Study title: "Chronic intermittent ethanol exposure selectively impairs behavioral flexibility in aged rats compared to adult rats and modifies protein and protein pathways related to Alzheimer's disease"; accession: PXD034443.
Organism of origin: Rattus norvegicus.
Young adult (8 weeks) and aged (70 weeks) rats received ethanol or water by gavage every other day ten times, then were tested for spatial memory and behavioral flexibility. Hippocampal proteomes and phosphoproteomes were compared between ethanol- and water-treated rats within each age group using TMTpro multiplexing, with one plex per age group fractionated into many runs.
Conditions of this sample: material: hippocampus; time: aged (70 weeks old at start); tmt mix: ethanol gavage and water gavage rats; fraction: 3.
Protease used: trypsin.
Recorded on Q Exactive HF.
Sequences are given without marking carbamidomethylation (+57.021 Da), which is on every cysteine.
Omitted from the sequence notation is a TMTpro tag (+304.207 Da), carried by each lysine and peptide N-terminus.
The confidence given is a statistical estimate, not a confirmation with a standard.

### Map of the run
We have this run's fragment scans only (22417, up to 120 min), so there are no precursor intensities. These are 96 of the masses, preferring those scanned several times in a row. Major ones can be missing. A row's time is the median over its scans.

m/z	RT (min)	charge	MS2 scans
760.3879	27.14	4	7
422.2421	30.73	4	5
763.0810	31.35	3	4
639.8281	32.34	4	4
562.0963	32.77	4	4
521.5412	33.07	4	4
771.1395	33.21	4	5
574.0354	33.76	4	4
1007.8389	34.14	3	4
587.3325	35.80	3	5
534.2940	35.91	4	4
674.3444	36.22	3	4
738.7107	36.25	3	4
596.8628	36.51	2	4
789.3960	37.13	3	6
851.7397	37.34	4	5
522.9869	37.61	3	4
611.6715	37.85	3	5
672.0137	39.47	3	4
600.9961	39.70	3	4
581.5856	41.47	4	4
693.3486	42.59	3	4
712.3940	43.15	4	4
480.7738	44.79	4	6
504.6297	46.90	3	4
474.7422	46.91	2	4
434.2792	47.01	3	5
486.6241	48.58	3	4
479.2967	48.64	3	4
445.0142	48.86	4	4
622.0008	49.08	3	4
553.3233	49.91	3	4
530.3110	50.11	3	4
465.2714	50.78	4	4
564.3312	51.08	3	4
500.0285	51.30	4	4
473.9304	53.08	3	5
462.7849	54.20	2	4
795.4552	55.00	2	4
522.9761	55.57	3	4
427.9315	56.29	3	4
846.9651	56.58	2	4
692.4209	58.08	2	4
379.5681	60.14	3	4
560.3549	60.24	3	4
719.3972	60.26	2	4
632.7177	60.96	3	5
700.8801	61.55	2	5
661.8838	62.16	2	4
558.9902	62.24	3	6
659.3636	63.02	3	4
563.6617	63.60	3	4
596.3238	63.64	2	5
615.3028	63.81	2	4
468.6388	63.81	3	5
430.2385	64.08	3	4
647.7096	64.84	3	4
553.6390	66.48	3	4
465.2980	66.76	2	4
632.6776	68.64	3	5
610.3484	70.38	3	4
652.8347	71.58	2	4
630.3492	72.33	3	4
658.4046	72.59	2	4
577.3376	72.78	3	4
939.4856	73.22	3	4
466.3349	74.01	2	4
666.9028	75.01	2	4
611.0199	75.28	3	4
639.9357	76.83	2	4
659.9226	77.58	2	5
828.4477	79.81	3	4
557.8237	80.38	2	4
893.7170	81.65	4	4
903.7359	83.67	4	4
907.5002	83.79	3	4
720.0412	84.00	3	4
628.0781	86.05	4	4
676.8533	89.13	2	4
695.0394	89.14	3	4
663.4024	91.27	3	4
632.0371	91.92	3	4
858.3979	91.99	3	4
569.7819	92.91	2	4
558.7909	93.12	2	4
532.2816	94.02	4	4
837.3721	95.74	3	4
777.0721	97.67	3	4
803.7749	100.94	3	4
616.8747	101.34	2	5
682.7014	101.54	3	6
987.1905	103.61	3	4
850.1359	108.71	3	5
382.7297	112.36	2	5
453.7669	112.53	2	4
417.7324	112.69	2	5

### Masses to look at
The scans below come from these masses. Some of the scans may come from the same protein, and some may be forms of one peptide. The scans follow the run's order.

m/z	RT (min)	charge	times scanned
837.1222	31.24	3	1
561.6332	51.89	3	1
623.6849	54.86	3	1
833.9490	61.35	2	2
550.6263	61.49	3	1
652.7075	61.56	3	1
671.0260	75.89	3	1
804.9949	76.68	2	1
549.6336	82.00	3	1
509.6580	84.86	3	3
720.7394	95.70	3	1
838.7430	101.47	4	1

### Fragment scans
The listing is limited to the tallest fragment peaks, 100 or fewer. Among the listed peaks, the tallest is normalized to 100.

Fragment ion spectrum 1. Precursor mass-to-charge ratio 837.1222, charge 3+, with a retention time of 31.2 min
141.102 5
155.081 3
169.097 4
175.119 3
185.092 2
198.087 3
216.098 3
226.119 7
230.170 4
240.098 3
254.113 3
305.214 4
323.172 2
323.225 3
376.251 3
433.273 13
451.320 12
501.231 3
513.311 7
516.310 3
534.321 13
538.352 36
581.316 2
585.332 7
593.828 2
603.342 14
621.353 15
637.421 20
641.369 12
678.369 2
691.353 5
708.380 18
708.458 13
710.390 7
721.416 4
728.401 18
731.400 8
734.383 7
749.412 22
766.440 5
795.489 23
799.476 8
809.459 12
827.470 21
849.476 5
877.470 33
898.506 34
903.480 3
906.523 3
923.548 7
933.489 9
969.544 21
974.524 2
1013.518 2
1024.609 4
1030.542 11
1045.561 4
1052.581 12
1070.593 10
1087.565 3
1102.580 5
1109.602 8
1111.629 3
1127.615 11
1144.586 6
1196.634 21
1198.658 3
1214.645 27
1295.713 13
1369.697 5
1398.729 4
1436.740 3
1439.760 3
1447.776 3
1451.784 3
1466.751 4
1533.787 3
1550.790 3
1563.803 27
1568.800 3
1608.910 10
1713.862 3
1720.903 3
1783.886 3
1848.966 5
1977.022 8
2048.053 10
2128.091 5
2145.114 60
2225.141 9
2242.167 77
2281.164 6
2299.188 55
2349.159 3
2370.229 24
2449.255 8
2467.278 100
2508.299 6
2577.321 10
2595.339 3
Proposed sequence: AHQSVAATGSPSSTQSAVSK (confident)
Protein: NADH dehydrogenase [ubiquinone] iron-sulfur protein 7, mitochondrial (Ndufs7, A6K8N6)
Peak identities: 305.214 = intact tag | 376.251 = b1 | 451.320 = y1 | 501.231 = int(PSSTQ) | 513.311 = b2 | 538.352 = y2 | 637.421 = y3 | 641.369 = b3 | 691.353 = b12-NH3²⁺ | 708.458 = y4 | 710.390 = b4-H2O | 728.401 = b4 | 734.383 = b13-H2O²⁺ | 795.489 = y5 | 799.476 = a5 | 809.459 = b5-H2O | 827.470 = b5 | 898.506 = b6 | 906.523 = y6-NH3 | 923.548 = y6 | 969.544 = b7 | 1052.581 = b8-H2O | 1070.593 = b8 | 1109.602 = b9-H2O | 1111.629 = y8 | 1127.615 = b9 | 1196.634 = b10-H2O | 1198.658 = y9 | 1214.645 = b10 | 1295.713 = y10 | 1398.729 = b12 | 1439.760 = y12 | 1568.800 = b14-H2O | 1783.886 = b16-H2O
Likely interfering peptide: QTSQQPAGPPAQQRPPPQGGPPQPGPGPQR (4+), giving 175.119 = y1 | 534.321 = b2 | 621.353 = b3 | 708.380 = y7 | 749.412 = b4 | 877.470 = b5 | 933.489 = y9 | 974.524 = b6 | 1030.542 = y10 | 1045.561 = b7 | 1087.565 = y11 | 1102.580 = b8 | 1144.586 = y12 | 1369.697 = y14 | 1466.751 = y15 | 1563.803 = y16

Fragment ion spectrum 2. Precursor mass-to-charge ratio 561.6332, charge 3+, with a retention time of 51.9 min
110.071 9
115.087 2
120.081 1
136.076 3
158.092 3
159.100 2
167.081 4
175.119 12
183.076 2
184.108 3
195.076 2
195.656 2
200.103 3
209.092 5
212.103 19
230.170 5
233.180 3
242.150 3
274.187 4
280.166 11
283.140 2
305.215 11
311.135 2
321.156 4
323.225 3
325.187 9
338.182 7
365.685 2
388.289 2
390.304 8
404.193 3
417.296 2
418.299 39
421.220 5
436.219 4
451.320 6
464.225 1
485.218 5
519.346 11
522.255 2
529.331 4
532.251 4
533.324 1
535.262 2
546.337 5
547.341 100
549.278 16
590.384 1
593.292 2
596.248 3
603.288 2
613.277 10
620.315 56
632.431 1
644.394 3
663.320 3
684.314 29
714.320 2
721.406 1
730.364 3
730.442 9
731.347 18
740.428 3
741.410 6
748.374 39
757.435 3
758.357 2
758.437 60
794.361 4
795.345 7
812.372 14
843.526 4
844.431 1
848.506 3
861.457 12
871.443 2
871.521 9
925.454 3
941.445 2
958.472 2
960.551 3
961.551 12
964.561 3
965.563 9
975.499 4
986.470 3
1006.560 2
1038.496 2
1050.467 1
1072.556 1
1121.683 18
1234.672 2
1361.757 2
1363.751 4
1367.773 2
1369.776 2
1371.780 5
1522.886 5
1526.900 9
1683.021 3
Proposed sequence: LEPNLQAQM[Oxidation]YR (confident)
Protein: AP-2 complex subunit alpha-2 (Ap2a2, P18484)
Peak identities: 136.076 = Y immonium | 158.092 = y1-NH3 | 175.119 = y1 | 184.108 = int(PN-CO) | 200.103 = int(QA) | 212.103 = int(PN) | 242.150 = int(LQ) | 305.215 = intact tag | 321.156 = y2-NH3 | 325.187 = int(PNL) | 338.182 = y2 | 390.304 = a1 | 418.299 = b1 | 421.220 = y3-CH4SO | 485.218 = y3 | 519.346 = a2 | 529.331 = b2-H2O | 547.341 = b2 | 549.278 = y4-CH4SO | 596.248 = y4-NH3 | 613.277 = y4 | 620.315 = y5-CH4SO | 644.394 = b3 | 684.314 = y5 | 730.442 = a4 | 740.428 = b4-H2O | 741.410 = b4-NH3 | 748.374 = y6-CH4SO | 758.437 = b4 | 795.345 = y6-NH3 | 812.372 = y6 | 843.526 = a5 | 861.457 = y7-CH4SO | 871.521 = b5 | 925.454 = y7 | 975.499 = y8-CH4SO | 1072.556 = y9-CH4SO

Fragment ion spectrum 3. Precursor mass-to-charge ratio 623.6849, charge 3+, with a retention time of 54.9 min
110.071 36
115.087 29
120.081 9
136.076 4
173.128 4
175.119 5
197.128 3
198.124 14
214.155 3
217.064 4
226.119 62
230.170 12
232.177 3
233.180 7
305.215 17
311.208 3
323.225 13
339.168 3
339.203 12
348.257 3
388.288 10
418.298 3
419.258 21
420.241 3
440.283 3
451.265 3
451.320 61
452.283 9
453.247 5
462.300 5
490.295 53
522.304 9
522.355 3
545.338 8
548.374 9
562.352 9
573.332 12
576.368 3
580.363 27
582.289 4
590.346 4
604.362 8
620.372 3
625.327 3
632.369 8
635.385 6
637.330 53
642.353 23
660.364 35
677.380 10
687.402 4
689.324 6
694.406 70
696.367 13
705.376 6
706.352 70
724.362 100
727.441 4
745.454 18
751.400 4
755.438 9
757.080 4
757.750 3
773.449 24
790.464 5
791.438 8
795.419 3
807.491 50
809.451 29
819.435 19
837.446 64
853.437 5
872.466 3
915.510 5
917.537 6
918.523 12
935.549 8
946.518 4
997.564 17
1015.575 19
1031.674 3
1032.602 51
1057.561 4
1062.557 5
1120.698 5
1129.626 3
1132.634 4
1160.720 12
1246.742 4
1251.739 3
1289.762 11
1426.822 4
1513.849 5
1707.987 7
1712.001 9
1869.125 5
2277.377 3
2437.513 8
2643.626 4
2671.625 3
Proposed sequence: NAM[Oxidation]SLPQLNEK (confident)
Protein: CDC42 effector protein (Rho GTPase binding) 4 (Predicted), isoform CRA_a (Cdc42ep4, A0A8I5Y758)
Peak identities: 198.124 = int(PQ-CO) | 226.119 = int(PQ) | 305.215 = intact tag | 339.203 = int(LPQ) | 419.258 = b1 | 451.320 = y1 | 453.247 = int(PQLN) | 462.300 = a2 | 490.295 = b2 | 562.352 = y2-H2O | 573.332 = b3-CH4SO | 580.363 = y2 | 582.289 = int(PQLNE) | 637.330 = b3 | 660.364 = b4-CH4SO | 677.380 = y3-NH3 | 694.406 = y3 | 696.367 = a4 | 706.352 = b4-H2O | 724.362 = b4 | 773.449 = b5-CH4SO | 790.464 = y4-NH3 | 807.491 = y4 | 809.451 = a5 | 819.435 = b5-H2O | 837.446 = b5 | 917.537 = y5-H2O | 918.523 = y5-NH3 | 935.549 = y5 | 1015.575 = y6-NH3 | 1032.602 = y6 | 1062.557 = b7

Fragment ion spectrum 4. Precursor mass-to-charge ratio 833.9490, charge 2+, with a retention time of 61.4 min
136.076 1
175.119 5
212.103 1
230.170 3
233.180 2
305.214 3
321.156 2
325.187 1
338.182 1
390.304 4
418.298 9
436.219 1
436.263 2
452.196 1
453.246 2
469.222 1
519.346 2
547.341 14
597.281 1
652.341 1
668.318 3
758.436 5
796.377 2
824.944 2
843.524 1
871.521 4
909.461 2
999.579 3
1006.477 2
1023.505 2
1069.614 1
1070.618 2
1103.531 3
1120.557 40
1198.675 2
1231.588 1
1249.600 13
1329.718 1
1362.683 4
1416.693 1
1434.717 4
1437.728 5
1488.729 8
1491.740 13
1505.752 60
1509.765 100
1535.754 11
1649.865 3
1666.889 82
Relative to scan 2, this peptide measures about 15.99 Da lighter. The peaks in common include scan 2's b1, b2, b4, b5, y1 and y2. Moved by the same mass: that scan's y3 to 469.222, y4 to 597.281, y5 to 668.318, y6 to 796.377, y7 to 909.461.
Proposed sequence: LEPNLQAQMYR (confident)
Protein: AP-2 complex subunit alpha-2 (Ap2a2, P18484)
Peak identities: 136.076 = Y immonium | 175.119 = y1 | 305.214 = intact tag | 321.156 = y2-NH3 | 325.187 = int(PNL) | 338.182 = y2 | 390.304 = a1 | 418.298 = b1 | 452.196 = y3-NH3 | 453.246 = int(PNLQ) | 469.222 = y3 | 519.346 = a2 | 547.341 = b2 | 597.281 = y4 | 652.341 = int(PNLQAQ) | 668.318 = y5 | 758.436 = b4 | 796.377 = y6 | 824.944 = parent-H2O²⁺ | 843.524 = a5 | 871.521 = b5 | 909.461 = y7 | 999.579 = b6 | 1006.477 = y8-NH3 | 1023.505 = y8 | 1070.618 = b7 | 1103.531 = y9-NH3 | 1120.557 = y9 | 1198.675 = b8 | 1231.588 = y10-H2O | 1249.600 = y10 | 1329.718 = b9 | 1666.889 = parent

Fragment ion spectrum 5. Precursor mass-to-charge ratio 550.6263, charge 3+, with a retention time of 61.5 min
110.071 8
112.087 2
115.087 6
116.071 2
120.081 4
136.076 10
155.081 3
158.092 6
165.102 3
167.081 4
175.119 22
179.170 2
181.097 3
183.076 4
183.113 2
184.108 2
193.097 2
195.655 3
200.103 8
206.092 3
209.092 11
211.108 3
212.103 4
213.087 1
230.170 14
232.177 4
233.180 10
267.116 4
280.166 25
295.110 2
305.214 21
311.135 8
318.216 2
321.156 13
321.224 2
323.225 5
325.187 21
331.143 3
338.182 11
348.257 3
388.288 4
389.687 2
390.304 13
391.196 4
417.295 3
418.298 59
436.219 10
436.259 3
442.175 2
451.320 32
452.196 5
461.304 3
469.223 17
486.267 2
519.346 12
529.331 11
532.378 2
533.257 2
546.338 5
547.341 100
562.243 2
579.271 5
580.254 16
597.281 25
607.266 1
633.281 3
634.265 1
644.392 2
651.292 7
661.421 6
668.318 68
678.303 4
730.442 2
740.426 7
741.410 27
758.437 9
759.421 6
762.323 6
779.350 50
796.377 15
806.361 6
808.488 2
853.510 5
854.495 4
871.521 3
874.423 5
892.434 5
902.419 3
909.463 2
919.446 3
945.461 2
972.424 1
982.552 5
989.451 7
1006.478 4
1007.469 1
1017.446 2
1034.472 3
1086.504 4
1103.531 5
Against scan 4, this peptide measures about 17.03 Da lighter. Recurring here: scan 4's b2, b4, b5, y1, y2, y3, y4 and y5. Moved by the same mass: scan 4's b6 to 982.552, y6 to 779.350, y7 to 892.434, y8 to 1006.478, y9 to 1103.531.
Proposed sequence: LEPNLQ[Ammonia-loss]AQMYR (leaning)
Protein: AP-2 complex subunit alpha-2 (Ap2a2, P18484), if the peptide is right
Peak identities: 112.087 = R-NH3 immonium | 136.076 = Y immonium | 155.081 = int(Q[Ammonia-loss]A-CO) | 158.092 = y1-NH3 | 175.119 = y1 | 183.076 = int(Q[Ammonia-loss]A) | 184.108 = int(PN-CO) | 200.103 = int(AQ) | 212.103 = int(PN) | 267.116 = int(MY-CO) | 295.110 = int(MY) | 305.214 = intact tag | 311.135 = int(Q[Ammonia-loss]AQ) | 321.156 = y2-NH3 | 325.187 = int(PNL) | 331.143 = int(AQM) | 338.182 = y2 | 390.304 = a1 | 418.298 = b1 | 436.219 = int(PNLQ[Ammonia-loss]) | 442.175 = int(Q[Ammonia-loss]AQM) | 452.196 = y3-NH3 | 469.223 = y3 | 519.346 = a2 | 529.331 = b2-H2O | 547.341 = b2 | 579.271 = y4-H2O | 580.254 = y4-NH3 | 597.281 = y4 | 644.392 = b3 | 651.292 = y5-NH3 | 668.318 = y5 | 730.442 = a4 | 740.426 = b4-H2O | 741.410 = b4-NH3 | 758.437 = b4 | 762.323 = y6-NH3 | 779.350 = y6 | 853.510 = b5-H2O | 854.495 = b5-NH3 | 871.521 = b5 | 892.434 = y7 | 982.552 = b6 | 989.451 = y8-NH3 | 1006.478 = y8 | 1086.504 = y9-NH3 | 1103.531 = y9

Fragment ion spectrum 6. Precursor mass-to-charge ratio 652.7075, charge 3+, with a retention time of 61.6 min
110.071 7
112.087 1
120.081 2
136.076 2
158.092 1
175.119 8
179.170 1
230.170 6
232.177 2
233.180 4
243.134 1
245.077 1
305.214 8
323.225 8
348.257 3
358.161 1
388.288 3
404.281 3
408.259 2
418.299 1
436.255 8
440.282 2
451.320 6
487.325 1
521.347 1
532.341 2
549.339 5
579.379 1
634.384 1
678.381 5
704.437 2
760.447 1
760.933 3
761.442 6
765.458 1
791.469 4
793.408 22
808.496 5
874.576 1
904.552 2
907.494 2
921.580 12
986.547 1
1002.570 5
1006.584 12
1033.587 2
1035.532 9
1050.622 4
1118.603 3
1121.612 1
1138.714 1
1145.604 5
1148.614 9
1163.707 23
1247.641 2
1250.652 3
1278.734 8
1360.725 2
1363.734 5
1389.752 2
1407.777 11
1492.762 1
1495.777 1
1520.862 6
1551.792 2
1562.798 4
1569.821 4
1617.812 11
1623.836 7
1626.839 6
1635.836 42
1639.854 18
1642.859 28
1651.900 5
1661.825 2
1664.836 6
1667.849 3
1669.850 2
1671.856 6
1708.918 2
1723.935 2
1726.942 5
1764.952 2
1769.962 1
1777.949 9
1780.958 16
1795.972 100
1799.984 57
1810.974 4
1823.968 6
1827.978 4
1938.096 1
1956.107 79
Proposed sequence: MIEDLELSNKR (confident)
Protein: ATP-binding cassette sub-family A member 2 (Abca2, Q9ESR9)
Peak identities: 112.087 = R-NH3 immonium | 158.092 = y1-NH3 | 175.119 = y1 | 305.214 = intact tag | 358.161 = int(IED) | 408.259 = a1 | 436.255 = b1 | 521.347 = a2 | 549.339 = b2 | 634.384 = int(SNK) | 678.381 = b3 | 704.437 = y3-NH3 | 760.933 = y10²⁺ | 791.469 = y4-NH3 | 793.408 = b4 | 808.496 = y4 | 904.552 = y5-NH3 | 921.580 = y5 | 1033.587 = y6-NH3 | 1035.532 = b6 | 1050.622 = y6 | 1148.614 = b7 | 1163.707 = y7 | 1278.734 = y8 | 1407.777 = y9 | 1520.862 = y10 | 1956.107 = parent

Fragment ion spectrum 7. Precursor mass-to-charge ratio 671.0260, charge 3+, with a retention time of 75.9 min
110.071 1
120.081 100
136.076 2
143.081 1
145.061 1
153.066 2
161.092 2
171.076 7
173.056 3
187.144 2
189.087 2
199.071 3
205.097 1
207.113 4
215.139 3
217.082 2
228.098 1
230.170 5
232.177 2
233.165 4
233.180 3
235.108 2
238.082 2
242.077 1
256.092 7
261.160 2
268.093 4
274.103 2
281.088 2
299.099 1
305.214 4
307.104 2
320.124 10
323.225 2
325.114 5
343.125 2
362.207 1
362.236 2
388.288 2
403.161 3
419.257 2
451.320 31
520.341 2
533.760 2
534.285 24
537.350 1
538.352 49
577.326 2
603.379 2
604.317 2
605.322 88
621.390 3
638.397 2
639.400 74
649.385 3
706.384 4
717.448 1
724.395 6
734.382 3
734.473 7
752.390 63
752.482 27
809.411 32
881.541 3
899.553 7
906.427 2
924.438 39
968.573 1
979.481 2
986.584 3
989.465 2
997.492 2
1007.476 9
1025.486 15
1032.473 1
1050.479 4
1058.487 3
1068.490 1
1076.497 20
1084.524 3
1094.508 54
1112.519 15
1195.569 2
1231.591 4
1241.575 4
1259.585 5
Proposed sequence: GGDAFGDTSFLTSK (confident)
Protein: CDC42 effector protein (Rho GTPase binding) 4 (Predicted), isoform CRA_a (Cdc42ep4, A0A8I5Y758)
Peak identities: 120.081 = F immonium | 145.061 = int(GD-CO) | 161.092 = int(TS-CO) | 171.076 = int(TS-H2O) | 173.056 = int(GD) | 187.144 = int(LT-CO) | 189.087 = int(TS) | 199.071 = int(DT-H2O) | 205.097 = int(FG) | 207.113 = int(SF-CO) | 215.139 = int(LT) | 217.082 = int(DT) | 233.165 = int(FL-CO) | 235.108 = int(SF) | 256.092 = int(GDT-H2O) | 261.160 = int(FL) | 274.103 = int(GDT) | 305.214 = intact tag | 320.124 = int(FGD) | 362.207 = int(FLT) | 362.236 = b1 | 419.257 = b2 | 451.320 = y1 | 520.341 = y2-H2O | 534.285 = b3 | 538.352 = y2 | 577.326 = a4 | 605.322 = b4 | 621.390 = y3-H2O | 639.400 = y3 | 724.395 = a5 | 734.382 = b5-H2O | 734.473 = y4-H2O | 752.390 = b5 | 752.482 = y4 | 809.411 = b6 | 881.541 = y5-H2O | 899.553 = y5 | 906.427 = b7-H2O | 924.438 = b7 | 968.573 = y6-H2O | 986.584 = y6 | 997.492 = a8 | 1007.476 = b8-H2O | 1025.486 = b8 | 1084.524 = a9 | 1094.508 = b9-H2O | 1112.519 = b9 | 1231.591 = a10 | 1241.575 = b10-H2O | 1259.585 = b10

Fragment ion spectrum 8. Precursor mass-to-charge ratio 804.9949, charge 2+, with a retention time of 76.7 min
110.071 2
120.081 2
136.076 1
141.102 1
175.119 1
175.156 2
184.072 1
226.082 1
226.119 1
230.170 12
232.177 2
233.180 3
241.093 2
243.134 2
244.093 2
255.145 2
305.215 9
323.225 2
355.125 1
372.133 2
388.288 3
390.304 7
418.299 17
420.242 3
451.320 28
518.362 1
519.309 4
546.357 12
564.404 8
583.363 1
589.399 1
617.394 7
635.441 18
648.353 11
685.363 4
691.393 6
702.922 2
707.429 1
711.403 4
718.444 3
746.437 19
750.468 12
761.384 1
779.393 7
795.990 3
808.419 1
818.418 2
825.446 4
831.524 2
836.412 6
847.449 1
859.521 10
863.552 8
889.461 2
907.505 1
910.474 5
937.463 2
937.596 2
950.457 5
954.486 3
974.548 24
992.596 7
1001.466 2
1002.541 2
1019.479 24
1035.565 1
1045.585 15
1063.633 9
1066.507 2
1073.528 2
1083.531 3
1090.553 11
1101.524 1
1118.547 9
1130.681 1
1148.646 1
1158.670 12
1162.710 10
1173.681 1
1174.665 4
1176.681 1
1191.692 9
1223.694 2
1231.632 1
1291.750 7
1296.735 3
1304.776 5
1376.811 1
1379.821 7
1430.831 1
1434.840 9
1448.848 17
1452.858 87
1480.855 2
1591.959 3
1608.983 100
Proposed sequence: LQAEIDALK (confident)
Protein: Keratin, type II cytoskeletal 8 (Krt8, Q10758) (or a close relative)
Peak identities: 305.215 = intact tag | 390.304 = a1 | 418.299 = b1 | 451.320 = y1 | 518.362 = a2 | 546.357 = b2 | 564.404 = y2 | 589.399 = a3 | 617.394 = b3 | 635.441 = y3 | 718.444 = a4 | 746.437 = b4 | 750.468 = y4 | 795.990 = parent-H2O²⁺ | 831.524 = a5 | 859.521 = b5 | 863.552 = y5 | 974.548 = b6 | 992.596 = y6 | 1045.585 = b7 | 1063.633 = y7 | 1130.681 = a8 | 1158.670 = b8 | 1173.681 = y8-H2O | 1174.665 = y8-NH3 | 1191.692 = y8 | 1608.983 = parent

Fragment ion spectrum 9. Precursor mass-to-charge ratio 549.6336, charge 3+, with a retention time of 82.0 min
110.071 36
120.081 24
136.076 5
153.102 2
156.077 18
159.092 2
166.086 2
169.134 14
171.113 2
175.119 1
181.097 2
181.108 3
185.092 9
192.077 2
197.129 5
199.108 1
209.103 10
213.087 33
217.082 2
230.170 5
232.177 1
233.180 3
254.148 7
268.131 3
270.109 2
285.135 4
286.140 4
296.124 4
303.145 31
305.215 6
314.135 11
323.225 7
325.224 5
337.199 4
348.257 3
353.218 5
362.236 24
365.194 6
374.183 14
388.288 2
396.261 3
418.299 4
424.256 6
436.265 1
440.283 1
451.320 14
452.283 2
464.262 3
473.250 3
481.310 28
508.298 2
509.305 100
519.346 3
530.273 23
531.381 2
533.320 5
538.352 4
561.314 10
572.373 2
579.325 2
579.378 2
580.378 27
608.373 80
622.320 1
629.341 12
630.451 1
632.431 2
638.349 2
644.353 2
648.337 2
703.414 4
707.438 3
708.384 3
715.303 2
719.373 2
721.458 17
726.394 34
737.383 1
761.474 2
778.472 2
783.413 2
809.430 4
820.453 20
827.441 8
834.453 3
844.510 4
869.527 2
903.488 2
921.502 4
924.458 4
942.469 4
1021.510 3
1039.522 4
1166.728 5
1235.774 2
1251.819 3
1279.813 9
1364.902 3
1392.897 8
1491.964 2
Proposed sequence: GFVPDTPVGVAHF (confident)
Protein: IQ motif and SEC7 domain-containing protein 1 (Iqsec1, A0A0G2JUG7)
Peak identities: 110.071 = H immonium | 120.081 = F immonium | 166.086 = y1 | 169.134 = int(VP-CO) | 171.113 = int(VA) | 181.097 = int(TP-H2O) | 181.108 = int(AH-CO) | 185.092 = int(PD-CO) | 197.129 = int(VP) | 199.108 = int(TP) | 209.103 = int(AH) | 213.087 = int(PD) | 217.082 = int(DT) | 254.148 = int(PVG) | 285.135 = y2-H2O | 296.124 = int(PDT-H2O) | 303.145 = y2 | 305.215 = intact tag | 314.135 = int(PDT) | 353.218 = int(PVGV) | 362.236 = b1 | 365.194 = int(GVAH) | 374.183 = y3 | 424.256 = int(PVGVA) | 473.250 = y4 | 481.310 = a2 | 509.305 = b2 | 530.273 = y5 | 561.314 = int(PVGVAH) | 580.378 = a3 | 608.373 = b3 | 629.341 = y6 | 726.394 = y7 | 809.430 = y8-H2O | 820.453 = b5 | 827.441 = y8 | 903.488 = b6-H2O | 921.502 = b6 | 924.458 = y9-H2O | 942.469 = y9 | 1021.510 = y10-H2O | 1039.522 = y10

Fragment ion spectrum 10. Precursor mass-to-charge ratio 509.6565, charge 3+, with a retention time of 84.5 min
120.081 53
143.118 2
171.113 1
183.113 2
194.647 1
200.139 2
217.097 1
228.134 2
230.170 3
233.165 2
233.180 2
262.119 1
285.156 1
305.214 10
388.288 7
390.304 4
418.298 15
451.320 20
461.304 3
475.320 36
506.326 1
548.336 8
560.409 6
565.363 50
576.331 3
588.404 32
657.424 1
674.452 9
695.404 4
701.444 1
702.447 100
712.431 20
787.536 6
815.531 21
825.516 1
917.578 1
Proposed sequence: IGLNLFNK (confident)
Protein: IQ motif and SEC7 domain-containing protein 1 (Iqsec1, A0A0G2JUG7)
Peak identities: 120.081 = F immonium | 143.118 = int(GL-CO) | 171.113 = int(GL) | 200.139 = int(LN-CO) | 228.134 = int(LN) | 262.119 = int(FN) | 285.156 = int(GLN) | 305.214 = intact tag | 390.304 = a1 | 418.298 = b1 | 451.320 = y1 | 475.320 = b2 | 548.336 = y2-NH3 | 560.409 = a3 | 565.363 = y2 | 588.404 = b3 | 674.452 = a4 | 695.404 = y3-NH3 | 702.447 = b4 | 712.431 = y3 | 787.536 = a5 | 815.531 = b5 | 825.516 = y4

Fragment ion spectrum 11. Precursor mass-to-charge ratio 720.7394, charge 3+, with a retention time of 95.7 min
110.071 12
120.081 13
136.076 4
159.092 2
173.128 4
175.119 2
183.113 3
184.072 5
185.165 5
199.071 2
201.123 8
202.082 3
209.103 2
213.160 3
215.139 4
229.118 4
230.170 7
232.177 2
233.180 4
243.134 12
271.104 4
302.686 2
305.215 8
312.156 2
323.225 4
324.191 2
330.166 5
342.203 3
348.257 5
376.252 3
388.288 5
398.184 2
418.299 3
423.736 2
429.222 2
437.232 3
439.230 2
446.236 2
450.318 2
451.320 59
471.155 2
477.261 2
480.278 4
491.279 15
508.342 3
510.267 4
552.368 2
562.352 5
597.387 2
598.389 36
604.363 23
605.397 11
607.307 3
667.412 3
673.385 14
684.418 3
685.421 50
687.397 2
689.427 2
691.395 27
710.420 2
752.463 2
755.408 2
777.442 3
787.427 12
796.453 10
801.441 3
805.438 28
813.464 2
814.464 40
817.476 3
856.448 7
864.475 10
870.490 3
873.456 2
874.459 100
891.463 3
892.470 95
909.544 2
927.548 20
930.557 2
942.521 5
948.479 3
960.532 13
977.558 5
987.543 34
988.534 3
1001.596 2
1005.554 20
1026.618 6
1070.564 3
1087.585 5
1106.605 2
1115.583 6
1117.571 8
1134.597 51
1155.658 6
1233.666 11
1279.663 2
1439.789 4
Proposed sequence: ADLSNSIEVLESFK (confident)
Protein: Integrator complex subunit 10 (Ints10, A0ABK0M081)
Peak identities: 120.081 = F immonium | 173.128 = int(LS-CO) | 183.113 = int(LS-H2O) | 184.072 = int(SN-H2O) | 185.165 = int(VL-CO) | 201.123 = int(LS) | 202.082 = int(SN) | 213.160 = int(VL) | 215.139 = int(IE-CO) | 229.118 = int(DL) | 243.134 = int(IE) | 305.215 = intact tag | 312.156 = int(SIE-H2O) | 324.191 = int(IEV-H2O) | 330.166 = int(SIE) | 342.203 = int(IEV) | 348.257 = a1 | 376.252 = b1 | 451.320 = y1 | 491.279 = b2 | 598.389 = y2 | 604.363 = b3 | 667.412 = y3-H2O | 673.385 = b4-H2O | 685.421 = y3 | 691.395 = b4 | 777.442 = a5 | 787.427 = b5-H2O | 796.453 = y4-H2O | 805.438 = b5 | 814.464 = y4 | 864.475 = a6 | 874.459 = b6-H2O | 892.470 = b6 | 909.544 = y5-H2O | 927.548 = y5 | 977.558 = a7 | 987.543 = b7-H2O | 988.534 = b7-NH3 | 1005.554 = b7 | 1026.618 = y6 | 1106.605 = a8 | 1117.571 = b8-NH3 | 1134.597 = b8 | 1155.658 = y7 | 1233.666 = b9

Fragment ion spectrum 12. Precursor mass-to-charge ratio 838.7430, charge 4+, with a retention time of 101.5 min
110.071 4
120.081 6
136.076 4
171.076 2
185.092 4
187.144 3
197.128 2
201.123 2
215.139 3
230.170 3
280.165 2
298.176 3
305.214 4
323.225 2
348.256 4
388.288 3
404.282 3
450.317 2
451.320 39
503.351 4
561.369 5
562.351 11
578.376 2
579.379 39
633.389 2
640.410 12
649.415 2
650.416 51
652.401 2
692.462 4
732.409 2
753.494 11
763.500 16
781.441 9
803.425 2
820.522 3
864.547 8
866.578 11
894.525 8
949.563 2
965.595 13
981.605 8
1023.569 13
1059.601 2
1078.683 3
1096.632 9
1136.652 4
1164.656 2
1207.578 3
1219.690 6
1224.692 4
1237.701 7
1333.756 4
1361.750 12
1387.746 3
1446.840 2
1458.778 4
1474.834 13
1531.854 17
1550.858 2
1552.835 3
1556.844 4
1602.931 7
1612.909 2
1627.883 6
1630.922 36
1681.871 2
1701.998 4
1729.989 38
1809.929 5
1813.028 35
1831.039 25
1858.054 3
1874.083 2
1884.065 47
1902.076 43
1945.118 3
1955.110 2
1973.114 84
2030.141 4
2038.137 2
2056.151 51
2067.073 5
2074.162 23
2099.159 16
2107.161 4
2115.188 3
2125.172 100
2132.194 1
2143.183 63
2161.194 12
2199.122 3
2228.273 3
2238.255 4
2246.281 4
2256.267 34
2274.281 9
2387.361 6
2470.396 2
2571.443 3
Proposed sequence: VVHLLN[Deamidated]DQHLGVVTAATSLITTLAQK (confident)
Protein: AP-2 complex subunit alpha-2 (Ap2a2, P18484)
Peak identities: 110.071 = H immonium | 187.144 = int(IT-CO) | 197.128 = int(IT-H2O) | 201.123 = int(VT) | 215.139 = int(IT) | 305.214 = intact tag | 404.282 = b1 | 451.320 = y1 | 503.351 = b2 | 561.369 = y2-H2O | 562.351 = y2-NH3 | 579.379 = y2 | 633.389 = y3-NH3 | 640.410 = b3 | 650.416 = y3 | 753.494 = b4 | 763.500 = y4 | 864.547 = y5 | 866.578 = b5 | 965.595 = y6 | 981.605 = b6 | 1078.683 = y7 | 1096.632 = b7 | 1224.692 = b8 | 1333.756 = a9 | 1361.750 = b9 | 1446.840 = a10 | 1474.834 = b10 | 1531.854 = b11 | 1602.931 = a12 | 1612.909 = b12-H2O | 1630.922 = b12 | 1701.998 = a13 | 1729.989 = b13 | 1813.028 = b14-H2O | 1831.039 = b14 | 1874.083 = a15 | 1884.065 = b15-H2O | 1902.076 = b15 | 1945.118 = a16 | 1955.110 = b16-H2O | 1973.114 = b16 | 2056.151 = b17-H2O | 2074.162 = b17 | 2143.183 = b18-H2O | 2161.194 = b18 | 2246.281 = a19 | 2256.267 = b19-H2O | 2274.281 = b19 | 2387.361 = b20 | 2470.396 = b21-H2O | 2571.443 = b22-H2O

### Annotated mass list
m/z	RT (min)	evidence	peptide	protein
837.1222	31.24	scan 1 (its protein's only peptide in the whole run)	AHQSVAATGSPSSTQSAVSK	Ndufs7 (rests on one peptide)
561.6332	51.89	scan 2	LEPNLQAQM[Oxidation]YR	Ap2a2
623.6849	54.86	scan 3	NAM[Oxidation]SLPQLNEK	Cdc42ep4
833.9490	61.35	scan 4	LEPNLQAQMYR	Ap2a2
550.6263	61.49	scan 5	LEPNLQ[Ammonia-loss]AQMYR (uncertain)	Ap2a2, if the peptide is right
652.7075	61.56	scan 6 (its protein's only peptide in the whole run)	MIEDLELSNKR	Abca2 (rests on one peptide)
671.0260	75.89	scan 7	GGDAFGDTSFLTSK	Cdc42ep4
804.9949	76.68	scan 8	LQAEIDALK	Krt8 (or a close relative)
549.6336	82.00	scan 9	GFVPDTPVGVAHF	Iqsec1
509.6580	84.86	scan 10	IGLNLFNK	Iqsec1
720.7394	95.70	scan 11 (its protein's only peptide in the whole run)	ADLSNSIEVLESFK	Ints10 (rests on one peptide)
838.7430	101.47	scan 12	VVHLLN[Deamidated]DQHLGVVTAATSLITTLAQK	Ap2a2

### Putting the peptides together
- Scans 2, 4 and 12: 2 peptides of AP-2 complex subunit alpha-2 (Ap2a2, P18484). These scans cover residues 192-217 and 906-916 of its 938 residues. Scan 5 may belong here too.
- Scans 3 and 7: 2 peptides of CDC42 effector protein (Rho GTPase binding) 4 (Predicted), isoform CRA_a (Cdc42ep4, A0A8I5Y758). These scans cover residues 43-56 and 113-123 of its 350 residues.
- Scans 9 and 10: 2 peptides of IQ motif and SEC7 domain-containing protein 1 (Iqsec1, A0A0G2JUG7). These scans cover residues 529-536 and 549-561 of its 962 residues.